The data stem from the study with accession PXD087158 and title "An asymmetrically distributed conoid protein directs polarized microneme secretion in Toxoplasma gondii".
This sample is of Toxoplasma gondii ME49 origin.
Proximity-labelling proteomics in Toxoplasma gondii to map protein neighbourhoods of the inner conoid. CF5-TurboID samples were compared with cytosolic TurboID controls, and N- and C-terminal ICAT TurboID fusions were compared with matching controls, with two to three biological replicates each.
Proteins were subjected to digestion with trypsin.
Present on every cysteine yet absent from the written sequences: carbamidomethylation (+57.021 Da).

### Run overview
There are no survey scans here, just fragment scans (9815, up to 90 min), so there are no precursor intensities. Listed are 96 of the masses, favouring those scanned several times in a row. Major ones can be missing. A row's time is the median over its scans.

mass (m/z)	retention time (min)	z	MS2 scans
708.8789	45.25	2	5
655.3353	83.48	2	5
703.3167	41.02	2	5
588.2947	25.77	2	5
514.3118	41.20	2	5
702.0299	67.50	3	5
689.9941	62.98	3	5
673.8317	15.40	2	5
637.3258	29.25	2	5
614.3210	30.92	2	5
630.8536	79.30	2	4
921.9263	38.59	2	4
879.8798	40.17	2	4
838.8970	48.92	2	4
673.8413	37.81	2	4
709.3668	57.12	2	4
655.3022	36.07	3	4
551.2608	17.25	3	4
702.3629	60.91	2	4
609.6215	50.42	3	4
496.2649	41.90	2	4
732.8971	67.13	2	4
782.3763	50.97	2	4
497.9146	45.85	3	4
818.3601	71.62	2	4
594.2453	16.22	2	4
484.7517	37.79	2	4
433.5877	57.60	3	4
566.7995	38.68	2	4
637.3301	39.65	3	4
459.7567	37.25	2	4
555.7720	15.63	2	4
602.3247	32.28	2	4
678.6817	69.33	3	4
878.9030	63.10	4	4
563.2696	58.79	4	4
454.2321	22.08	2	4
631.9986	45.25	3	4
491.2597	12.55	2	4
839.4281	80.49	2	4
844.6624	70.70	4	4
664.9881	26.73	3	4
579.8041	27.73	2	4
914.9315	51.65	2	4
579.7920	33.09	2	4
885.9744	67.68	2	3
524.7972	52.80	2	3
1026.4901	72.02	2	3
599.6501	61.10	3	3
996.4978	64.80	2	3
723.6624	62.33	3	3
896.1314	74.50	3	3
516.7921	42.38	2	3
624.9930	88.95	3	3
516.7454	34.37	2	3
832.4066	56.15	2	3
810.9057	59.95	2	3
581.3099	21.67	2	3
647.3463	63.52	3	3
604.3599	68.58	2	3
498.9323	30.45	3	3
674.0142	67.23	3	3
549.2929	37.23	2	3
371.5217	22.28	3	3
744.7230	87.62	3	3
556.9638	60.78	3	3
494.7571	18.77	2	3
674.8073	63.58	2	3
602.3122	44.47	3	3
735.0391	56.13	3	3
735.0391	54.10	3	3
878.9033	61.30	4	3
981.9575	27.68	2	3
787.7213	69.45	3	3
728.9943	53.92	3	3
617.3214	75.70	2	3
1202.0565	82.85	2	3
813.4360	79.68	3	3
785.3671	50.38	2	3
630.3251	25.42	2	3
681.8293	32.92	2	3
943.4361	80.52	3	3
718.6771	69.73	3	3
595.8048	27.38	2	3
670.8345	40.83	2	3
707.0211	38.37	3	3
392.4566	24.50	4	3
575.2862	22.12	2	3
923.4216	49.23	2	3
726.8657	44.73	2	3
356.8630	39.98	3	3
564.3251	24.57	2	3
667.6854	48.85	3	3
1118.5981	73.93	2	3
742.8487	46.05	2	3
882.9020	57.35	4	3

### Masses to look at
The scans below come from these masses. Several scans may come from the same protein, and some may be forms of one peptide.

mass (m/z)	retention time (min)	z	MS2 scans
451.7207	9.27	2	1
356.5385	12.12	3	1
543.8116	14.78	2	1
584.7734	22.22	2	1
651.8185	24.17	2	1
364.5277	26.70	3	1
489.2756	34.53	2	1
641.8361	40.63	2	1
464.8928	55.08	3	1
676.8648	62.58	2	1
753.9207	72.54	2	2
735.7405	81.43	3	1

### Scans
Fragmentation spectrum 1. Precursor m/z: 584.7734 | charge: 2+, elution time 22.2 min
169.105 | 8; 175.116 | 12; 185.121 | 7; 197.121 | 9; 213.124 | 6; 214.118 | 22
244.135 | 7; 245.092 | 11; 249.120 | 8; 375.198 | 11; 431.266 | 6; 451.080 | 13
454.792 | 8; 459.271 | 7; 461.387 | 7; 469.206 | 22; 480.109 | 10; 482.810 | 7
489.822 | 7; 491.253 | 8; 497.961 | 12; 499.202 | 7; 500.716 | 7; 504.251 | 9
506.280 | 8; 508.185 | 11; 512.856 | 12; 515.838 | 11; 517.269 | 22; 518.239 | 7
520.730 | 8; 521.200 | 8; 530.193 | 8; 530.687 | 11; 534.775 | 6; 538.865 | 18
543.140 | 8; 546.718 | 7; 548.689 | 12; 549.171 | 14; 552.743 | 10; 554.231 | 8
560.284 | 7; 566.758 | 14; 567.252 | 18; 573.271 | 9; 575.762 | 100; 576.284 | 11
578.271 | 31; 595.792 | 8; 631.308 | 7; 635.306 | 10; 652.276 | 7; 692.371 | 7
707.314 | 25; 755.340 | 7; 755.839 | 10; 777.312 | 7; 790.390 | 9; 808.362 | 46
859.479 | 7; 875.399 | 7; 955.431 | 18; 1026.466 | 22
Ion assignments:
m/z 175.116: y1+
m/z 578.271: y5+
m/z 707.314: y6+
m/z 808.362: y7+
m/z 955.431: y8+
m/z 1026.466: y9+
m/z 214.118: b3+
m/z 573.271: b6-H2O+
Proposed sequence: AAAFTESGVCR (firm)
Protein: Diacylglycerol kinase (TGME49_202460, S8GEF4)

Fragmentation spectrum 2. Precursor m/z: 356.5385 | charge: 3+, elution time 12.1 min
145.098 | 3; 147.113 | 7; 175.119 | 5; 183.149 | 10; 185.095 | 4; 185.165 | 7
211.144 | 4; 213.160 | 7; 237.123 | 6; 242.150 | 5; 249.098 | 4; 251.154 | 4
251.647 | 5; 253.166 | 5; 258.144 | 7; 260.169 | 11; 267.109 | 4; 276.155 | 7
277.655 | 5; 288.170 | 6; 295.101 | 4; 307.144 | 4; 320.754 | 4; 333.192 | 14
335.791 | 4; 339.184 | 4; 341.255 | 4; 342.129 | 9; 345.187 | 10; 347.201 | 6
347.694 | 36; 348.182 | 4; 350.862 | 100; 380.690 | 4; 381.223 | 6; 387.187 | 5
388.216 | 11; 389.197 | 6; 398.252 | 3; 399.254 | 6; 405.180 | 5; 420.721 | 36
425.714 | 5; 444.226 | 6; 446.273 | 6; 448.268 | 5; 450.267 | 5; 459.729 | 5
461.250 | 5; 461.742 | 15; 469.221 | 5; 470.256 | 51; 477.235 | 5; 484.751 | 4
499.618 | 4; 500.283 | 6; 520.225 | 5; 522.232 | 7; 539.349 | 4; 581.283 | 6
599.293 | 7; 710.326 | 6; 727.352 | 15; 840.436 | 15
Ion assignments:
m/z 147.113: y1+
m/z 333.192: y2+
m/z 470.256: y3+
m/z 599.293: y4+
m/z 727.352: y5+
m/z 840.436: y6+
m/z 420.721: y6++
m/z 341.255: b3+
m/z 461.250: b7++
m/z 581.283: y4-H2O+
m/z 710.326: y5-NH3+
m/z 461.742: y7-NH3++
m/z 211.144: b2-NH3+
m/z 350.862: precursor-NH3+++
m/z 185.165: internal VL-CO
m/z 213.160: internal VL
m/z 242.150: internal LQ
m/z 249.098: internal EH-H2O
m/z 267.109: internal EH
Proposed sequence: KVLQEHWK (firm)
Protein: Hsp90 domain-containing protein (TGME49_310430, S8EUY3)

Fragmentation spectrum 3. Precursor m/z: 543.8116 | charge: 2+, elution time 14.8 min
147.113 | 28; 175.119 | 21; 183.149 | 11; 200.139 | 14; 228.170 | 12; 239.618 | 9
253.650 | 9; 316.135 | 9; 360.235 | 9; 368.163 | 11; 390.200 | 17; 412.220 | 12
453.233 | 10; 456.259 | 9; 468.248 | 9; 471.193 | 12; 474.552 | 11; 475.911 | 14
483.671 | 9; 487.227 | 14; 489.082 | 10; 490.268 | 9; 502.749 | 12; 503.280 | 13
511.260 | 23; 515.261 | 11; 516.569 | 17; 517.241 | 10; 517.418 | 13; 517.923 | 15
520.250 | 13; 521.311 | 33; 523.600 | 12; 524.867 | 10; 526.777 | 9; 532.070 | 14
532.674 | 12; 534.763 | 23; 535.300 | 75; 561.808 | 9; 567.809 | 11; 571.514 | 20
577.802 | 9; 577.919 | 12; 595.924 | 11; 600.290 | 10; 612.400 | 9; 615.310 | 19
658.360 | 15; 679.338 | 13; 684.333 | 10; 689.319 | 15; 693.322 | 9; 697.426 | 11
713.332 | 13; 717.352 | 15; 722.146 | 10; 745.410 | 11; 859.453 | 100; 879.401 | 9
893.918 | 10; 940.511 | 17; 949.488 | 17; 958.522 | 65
Ion assignments:
m/z 147.113: y1+
m/z 390.200: y3+
m/z 503.280: y4+
m/z 745.410: y6+
m/z 859.453: y7+
m/z 958.522: y8+
m/z 228.170: b2+
m/z 697.426: b6+
m/z 940.511: b8+
m/z 535.300: precursor-NH3++
Proposed sequence: KVNELLNEK (firm)
Protein: DNA-directed RNA polymerase subunit (POLR2A, S8EXC5)

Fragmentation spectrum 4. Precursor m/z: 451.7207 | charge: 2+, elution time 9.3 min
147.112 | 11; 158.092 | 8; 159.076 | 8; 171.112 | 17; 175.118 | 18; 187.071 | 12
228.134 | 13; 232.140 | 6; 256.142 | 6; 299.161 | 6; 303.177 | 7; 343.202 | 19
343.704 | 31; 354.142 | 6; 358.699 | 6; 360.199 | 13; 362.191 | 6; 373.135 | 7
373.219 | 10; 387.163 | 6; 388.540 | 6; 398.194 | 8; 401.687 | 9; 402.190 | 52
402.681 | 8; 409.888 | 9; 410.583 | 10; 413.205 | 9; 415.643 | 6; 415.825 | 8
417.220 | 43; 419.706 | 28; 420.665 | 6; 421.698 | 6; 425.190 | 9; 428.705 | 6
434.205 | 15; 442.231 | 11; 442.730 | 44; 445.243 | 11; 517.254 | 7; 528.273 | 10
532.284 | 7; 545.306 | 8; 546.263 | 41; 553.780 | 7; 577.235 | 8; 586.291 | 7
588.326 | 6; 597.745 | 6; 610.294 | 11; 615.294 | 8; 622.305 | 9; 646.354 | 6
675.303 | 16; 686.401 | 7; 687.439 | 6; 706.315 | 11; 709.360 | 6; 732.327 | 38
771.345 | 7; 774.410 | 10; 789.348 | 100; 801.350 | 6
Ion assignments:
m/z 175.118: y1+
m/z 232.140: y2+
m/z 303.177: y3+
m/z 360.199: y4+
m/z 417.220: y5+
m/z 546.263: y6+
m/z 675.303: y7+
m/z 732.327: y8+
m/z 789.348: y9+
m/z 171.112: b2+
m/z 228.134: b3+
m/z 158.092: y1-NH3+
m/z 373.135: internal GGEE
Proposed sequence: LGGEEGGAGR (firm)
Protein: Hsp90 domain-containing protein (TGME49_310430, S8EUY3)

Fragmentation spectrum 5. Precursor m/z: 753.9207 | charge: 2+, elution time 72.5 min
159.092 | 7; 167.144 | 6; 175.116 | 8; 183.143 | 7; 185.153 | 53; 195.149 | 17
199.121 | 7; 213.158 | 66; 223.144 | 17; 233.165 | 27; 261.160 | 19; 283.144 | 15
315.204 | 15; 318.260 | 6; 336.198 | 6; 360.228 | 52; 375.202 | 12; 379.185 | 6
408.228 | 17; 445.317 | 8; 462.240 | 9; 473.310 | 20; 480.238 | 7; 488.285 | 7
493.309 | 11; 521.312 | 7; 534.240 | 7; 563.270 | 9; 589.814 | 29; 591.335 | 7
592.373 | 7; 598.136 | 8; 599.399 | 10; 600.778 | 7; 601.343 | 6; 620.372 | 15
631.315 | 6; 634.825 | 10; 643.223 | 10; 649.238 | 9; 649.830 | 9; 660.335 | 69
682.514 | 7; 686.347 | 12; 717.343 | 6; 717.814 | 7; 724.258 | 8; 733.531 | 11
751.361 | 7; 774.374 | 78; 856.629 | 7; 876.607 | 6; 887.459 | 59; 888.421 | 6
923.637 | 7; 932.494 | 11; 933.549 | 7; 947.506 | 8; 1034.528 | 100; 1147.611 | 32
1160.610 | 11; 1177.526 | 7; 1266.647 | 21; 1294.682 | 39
Ion assignments:
m/z 261.160: y2+
m/z 375.202: y4+
m/z 462.240: y5+
m/z 563.270: y6+
m/z 660.335: y7+
m/z 774.374: y8+
m/z 887.459: y9+
m/z 1034.528: y10+
m/z 1147.611: y11+
m/z 1294.682: y12+
m/z 213.158: b2+
m/z 360.228: b3+
m/z 473.310: b4+
m/z 620.372: b5+
m/z 195.149: b2-H2O+
m/z 445.317: a4+
m/z 408.228: internal FIF
m/z 488.285: internal IFIN
m/z 521.312: internal LFIF
Proposed sequence: VLFIFINPTSGGNK (firm)
Protein: Diacylglycerol kinase (TGME49_202460, S8GEF4)

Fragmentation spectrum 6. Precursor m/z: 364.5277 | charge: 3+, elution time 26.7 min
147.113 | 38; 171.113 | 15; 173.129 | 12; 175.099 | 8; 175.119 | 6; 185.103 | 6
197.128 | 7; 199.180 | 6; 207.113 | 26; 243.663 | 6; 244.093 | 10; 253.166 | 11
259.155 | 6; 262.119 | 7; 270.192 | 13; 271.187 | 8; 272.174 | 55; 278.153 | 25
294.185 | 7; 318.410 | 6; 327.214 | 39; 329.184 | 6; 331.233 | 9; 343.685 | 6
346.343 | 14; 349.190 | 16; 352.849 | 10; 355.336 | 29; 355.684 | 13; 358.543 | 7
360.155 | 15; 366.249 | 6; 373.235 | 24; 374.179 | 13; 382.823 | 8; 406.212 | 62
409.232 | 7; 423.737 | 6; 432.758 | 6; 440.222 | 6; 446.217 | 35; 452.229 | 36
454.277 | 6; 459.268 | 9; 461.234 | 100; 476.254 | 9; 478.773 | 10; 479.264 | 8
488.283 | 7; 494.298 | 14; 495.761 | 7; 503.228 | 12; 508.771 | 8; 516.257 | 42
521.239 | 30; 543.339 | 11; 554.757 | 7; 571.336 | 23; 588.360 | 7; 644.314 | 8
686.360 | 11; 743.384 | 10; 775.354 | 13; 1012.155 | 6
Ion assignments:
m/z 147.113: y1+
m/z 278.153: y2+
m/z 349.190: y3+
m/z 175.099: y3++
m/z 406.212: y4+
m/z 521.239: y5+
m/z 461.234: y8++
m/z 171.113: b2+
m/z 327.214: b3+
m/z 571.336: b5+
m/z 686.360: b6+
m/z 343.685: b6++
m/z 743.384: b7+
m/z 503.228: y5-H2O+
m/z 374.179: y7-H2O++
m/z 452.229: y8-H2O++
m/z 508.771: y9-H2O++
m/z 543.339: a5+
m/z 244.093: internal DGA
m/z 270.192: internal LR
m/z 360.155: internal PFD
m/z 516.257: internal RPFD
Proposed sequence: GLRPFDGAMK (firm)
Protein: Diacylglycerol kinase (TGME49_202460, S8GEF4)

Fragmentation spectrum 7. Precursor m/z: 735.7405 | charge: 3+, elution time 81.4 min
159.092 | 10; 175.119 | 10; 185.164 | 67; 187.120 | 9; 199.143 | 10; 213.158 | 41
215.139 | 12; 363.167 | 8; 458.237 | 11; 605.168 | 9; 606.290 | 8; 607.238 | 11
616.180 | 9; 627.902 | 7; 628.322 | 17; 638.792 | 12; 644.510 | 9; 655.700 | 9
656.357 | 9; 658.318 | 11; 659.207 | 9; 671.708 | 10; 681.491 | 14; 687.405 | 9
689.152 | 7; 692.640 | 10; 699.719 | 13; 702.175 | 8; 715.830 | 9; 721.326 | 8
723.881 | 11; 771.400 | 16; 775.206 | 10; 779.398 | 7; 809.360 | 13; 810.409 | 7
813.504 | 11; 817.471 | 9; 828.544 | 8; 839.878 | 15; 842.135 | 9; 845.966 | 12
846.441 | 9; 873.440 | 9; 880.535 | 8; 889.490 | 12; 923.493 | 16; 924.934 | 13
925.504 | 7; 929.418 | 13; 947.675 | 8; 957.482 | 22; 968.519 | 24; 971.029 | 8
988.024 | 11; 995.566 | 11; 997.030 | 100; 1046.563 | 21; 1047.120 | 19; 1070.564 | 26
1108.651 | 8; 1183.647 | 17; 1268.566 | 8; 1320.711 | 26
Ion assignments:
m/z 175.119: y1+
m/z 458.237: y4+
m/z 658.318: y6+
m/z 771.400: y7+
m/z 957.482: y8+
m/z 1070.564: y9+
m/z 1183.647: y10+
m/z 1320.711: y11+
m/z 845.966: y15++
m/z 889.490: y16++
m/z 968.519: y18++
m/z 997.030: y19++
m/z 1046.563: y20++
m/z 213.158: b2+
m/z 988.024: y19-H2O++
m/z 185.164: a2+
m/z 159.092: W immonium
Proposed sequence: IVGSASGSLIHLLWLEAGPER (firm)
Protein: DNA-directed RNA polymerase subunit (POLR2A, S8EXC5)

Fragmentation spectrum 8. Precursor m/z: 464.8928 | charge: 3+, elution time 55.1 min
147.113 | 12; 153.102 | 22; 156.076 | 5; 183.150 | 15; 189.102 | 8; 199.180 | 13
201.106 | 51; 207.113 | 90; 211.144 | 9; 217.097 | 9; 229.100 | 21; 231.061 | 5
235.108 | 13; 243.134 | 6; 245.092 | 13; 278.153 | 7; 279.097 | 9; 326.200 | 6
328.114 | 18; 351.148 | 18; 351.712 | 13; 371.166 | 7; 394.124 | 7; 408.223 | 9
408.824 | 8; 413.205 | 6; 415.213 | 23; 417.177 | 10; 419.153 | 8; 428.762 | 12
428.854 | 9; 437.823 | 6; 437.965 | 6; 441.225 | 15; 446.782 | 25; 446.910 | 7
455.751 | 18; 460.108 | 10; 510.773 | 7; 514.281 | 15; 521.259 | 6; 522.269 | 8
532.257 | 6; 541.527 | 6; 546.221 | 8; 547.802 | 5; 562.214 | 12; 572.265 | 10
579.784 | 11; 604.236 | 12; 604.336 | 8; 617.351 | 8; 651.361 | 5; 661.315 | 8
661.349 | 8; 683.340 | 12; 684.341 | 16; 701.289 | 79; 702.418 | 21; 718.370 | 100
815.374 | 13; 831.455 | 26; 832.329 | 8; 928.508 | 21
Ion assignments:
m/z 147.113: y1+
m/z 278.153: y2+
m/z 415.213: y3+
m/z 514.281: y4+
m/z 661.349: y5+
m/z 718.370: y6+
m/z 831.455: y7+
m/z 928.508: y8+
m/z 522.269: y9++
m/z 579.784: y10++
m/z 661.315: y11++
m/z 235.108: b2+
m/z 562.214: b5+
m/z 217.097: b2-H2O+
m/z 207.113: a2+
m/z 328.114: internal DDP
m/z 394.124: internal YDD
m/z 441.225: internal GFVH
m/z 651.361: internal PLGFVH
Proposed sequence: AYDDPLGFVHMK (firm)
Protein: Hsp90 domain-containing protein (TGME49_310430, S8EUY3)

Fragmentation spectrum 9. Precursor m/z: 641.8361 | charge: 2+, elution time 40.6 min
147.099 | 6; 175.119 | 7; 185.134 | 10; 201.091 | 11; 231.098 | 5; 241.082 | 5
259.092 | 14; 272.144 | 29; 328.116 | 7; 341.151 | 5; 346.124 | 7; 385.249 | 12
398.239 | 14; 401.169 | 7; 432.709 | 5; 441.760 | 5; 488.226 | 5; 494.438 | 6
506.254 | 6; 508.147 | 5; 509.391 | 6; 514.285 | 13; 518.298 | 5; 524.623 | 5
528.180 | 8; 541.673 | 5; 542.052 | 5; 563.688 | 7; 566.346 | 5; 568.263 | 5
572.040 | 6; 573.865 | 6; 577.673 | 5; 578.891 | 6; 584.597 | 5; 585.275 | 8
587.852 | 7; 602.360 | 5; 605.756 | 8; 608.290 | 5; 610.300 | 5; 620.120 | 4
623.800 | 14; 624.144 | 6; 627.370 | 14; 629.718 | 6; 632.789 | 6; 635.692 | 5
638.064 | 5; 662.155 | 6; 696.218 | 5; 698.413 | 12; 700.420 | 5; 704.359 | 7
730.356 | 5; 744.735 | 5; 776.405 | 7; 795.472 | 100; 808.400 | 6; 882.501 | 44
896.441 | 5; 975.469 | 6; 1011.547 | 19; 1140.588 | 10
Ion assignments:
m/z 175.119: y1+
m/z 385.249: y3+
m/z 698.413: y6+
m/z 795.472: y7+
m/z 398.239: y7++
m/z 882.501: y8+
m/z 441.760: y8++
m/z 1011.547: y9+
m/z 1140.588: y10+
m/z 401.169: b4+
m/z 231.098: internal EE-CO
m/z 241.082: internal EE-H2O
m/z 259.092: internal EE
m/z 328.116: internal EES-H2O
m/z 346.124: internal EES
Proposed sequence: AAEESPALELPR (firm)
Protein: Hsp90 domain-containing protein (TGME49_310430, S8EUY3)

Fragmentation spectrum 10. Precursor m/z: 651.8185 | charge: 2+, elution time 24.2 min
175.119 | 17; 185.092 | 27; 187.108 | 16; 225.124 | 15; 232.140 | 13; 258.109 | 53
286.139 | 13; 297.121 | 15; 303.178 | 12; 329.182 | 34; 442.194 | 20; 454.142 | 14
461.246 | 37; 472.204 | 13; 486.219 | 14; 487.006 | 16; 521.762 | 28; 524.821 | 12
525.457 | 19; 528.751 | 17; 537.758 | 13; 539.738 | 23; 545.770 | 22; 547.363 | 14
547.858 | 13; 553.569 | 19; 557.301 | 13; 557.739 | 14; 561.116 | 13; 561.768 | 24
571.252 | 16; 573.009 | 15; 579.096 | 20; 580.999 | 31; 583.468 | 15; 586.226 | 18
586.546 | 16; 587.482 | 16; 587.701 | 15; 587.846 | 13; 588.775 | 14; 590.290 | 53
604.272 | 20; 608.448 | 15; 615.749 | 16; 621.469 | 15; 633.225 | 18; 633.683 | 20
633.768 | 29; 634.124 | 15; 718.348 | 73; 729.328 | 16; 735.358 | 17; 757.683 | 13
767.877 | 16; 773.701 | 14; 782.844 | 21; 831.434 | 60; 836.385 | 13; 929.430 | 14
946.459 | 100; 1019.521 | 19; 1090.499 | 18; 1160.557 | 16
Ion assignments:
m/z 175.119: y1+
m/z 232.140: y2+
m/z 303.178: y3+
m/z 461.246: y5+
m/z 590.290: y6+
m/z 718.348: y7+
m/z 831.434: y8+
m/z 946.459: y9+
m/z 1160.557: y11+
m/z 258.109: b3+
m/z 472.204: b5+
m/z 929.430: b9+
m/z 286.139: internal ADV
m/z 486.219: internal DLQE
Proposed sequence: AADVDLQESAAGR (firm)
Protein: Uncharacterized protein (TGME49_240510, S8GFU2)

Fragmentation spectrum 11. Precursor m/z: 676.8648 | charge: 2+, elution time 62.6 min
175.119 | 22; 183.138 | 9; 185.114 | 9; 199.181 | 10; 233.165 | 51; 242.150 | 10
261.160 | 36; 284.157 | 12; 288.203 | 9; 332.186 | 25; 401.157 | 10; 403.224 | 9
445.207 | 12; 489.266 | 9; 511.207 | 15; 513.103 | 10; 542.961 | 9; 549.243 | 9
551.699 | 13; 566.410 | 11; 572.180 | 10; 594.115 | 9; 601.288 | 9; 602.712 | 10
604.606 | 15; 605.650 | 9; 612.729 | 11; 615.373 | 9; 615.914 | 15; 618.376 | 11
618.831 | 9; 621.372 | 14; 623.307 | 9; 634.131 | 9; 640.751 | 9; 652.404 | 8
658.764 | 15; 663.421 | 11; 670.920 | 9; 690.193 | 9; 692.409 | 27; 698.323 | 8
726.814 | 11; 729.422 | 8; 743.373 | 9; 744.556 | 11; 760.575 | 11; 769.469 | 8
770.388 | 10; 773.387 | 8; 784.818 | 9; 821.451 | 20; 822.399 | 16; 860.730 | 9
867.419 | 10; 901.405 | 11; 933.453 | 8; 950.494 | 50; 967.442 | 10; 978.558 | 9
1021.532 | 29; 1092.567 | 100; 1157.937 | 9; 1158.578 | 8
Ion assignments:
m/z 175.119: y1+
m/z 288.203: y2+
m/z 621.372: y5+
m/z 692.409: y6+
m/z 821.451: y7+
m/z 950.494: y8+
m/z 1021.532: y9+
m/z 1092.567: y10+
m/z 261.160: b2+
m/z 233.165: a2+
Proposed sequence: IFAAEEAYAVLR (firm)
Protein: DNA-directed RNA polymerase subunit (POLR2A, S8EXC5)

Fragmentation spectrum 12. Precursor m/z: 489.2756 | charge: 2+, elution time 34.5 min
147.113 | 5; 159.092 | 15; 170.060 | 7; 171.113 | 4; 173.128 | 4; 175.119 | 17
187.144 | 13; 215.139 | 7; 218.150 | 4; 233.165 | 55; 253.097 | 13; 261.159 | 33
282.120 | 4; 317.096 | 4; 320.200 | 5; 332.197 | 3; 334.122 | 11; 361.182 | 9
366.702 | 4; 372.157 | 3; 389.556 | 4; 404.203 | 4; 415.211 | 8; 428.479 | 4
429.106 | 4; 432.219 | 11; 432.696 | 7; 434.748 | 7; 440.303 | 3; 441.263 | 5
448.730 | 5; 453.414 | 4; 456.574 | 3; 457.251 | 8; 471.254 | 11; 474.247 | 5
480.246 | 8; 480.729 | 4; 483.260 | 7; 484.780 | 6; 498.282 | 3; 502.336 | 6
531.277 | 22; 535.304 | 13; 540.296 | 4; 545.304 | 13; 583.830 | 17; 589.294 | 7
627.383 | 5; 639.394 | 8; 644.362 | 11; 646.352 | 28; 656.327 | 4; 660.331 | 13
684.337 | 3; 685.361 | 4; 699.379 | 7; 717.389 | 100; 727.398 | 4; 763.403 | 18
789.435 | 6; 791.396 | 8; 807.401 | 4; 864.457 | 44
Ion assignments:
m/z 175.119: y1+
m/z 361.182: y3+
m/z 432.219: y4+
m/z 545.304: y5+
m/z 646.352: y6+
m/z 717.389: y7+
m/z 864.457: y8+
m/z 261.159: b2+
m/z 332.197: b3+
m/z 699.379: y7-H2O+
m/z 233.165: a2+
m/z 187.144: internal TL-CO
m/z 215.139: internal TL
Proposed sequence: IFATLAGER (firm)
Protein: Toxolysin TLN4 (TLN4, S8GMZ4)

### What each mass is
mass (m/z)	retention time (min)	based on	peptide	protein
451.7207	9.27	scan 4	LGGEEGGAGR	Hsp90 domain-containing protein (S8EUY3)
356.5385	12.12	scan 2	KVLQEHWK	Hsp90 domain-containing protein (S8EUY3)
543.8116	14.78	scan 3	KVNELLNEK	POLR2A
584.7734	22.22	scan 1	AAAFTESGVCR	Diacylglycerol kinase (S8GEF4)
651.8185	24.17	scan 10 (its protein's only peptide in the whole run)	AADVDLQESAAGR	Uncharacterized protein (S8GFU2) (rests on one peptide)
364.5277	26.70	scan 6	GLRPFDGAMK	Diacylglycerol kinase (S8GEF4)
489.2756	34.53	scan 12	IFATLAGER	TLN4
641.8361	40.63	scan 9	AAEESPALELPR	Hsp90 domain-containing protein (S8EUY3)
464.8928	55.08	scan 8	AYDDPLGFVHMK	Hsp90 domain-containing protein (S8EUY3)
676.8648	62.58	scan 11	IFAAEEAYAVLR	POLR2A
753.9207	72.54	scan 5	VLFIFINPTSGGNK	Diacylglycerol kinase (S8GEF4)
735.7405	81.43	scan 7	IVGSASGSLIHLLWLEAGPER	POLR2A

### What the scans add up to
- Scans 1, 5 and 6: 3 peptides of Diacylglycerol kinase (TGME49_202460, S8GEF4). These scans cover residues 201-225 and 393-402 of its 679 residues.
- Scans 2, 4, 8 and 9: 4 peptides of Hsp90 domain-containing protein (TGME49_310430, S8EUY3). These scans cover residues 431-438, 637-648, 846-857 and 898-907 of its 1100 residues.
- Scans 3, 7 and 11: 3 peptides of DNA-directed RNA polymerase subunit (POLR2A, S8EXC5). These scans cover residues 210-221, 647-667 and 1015-1023 of its 1892 residues.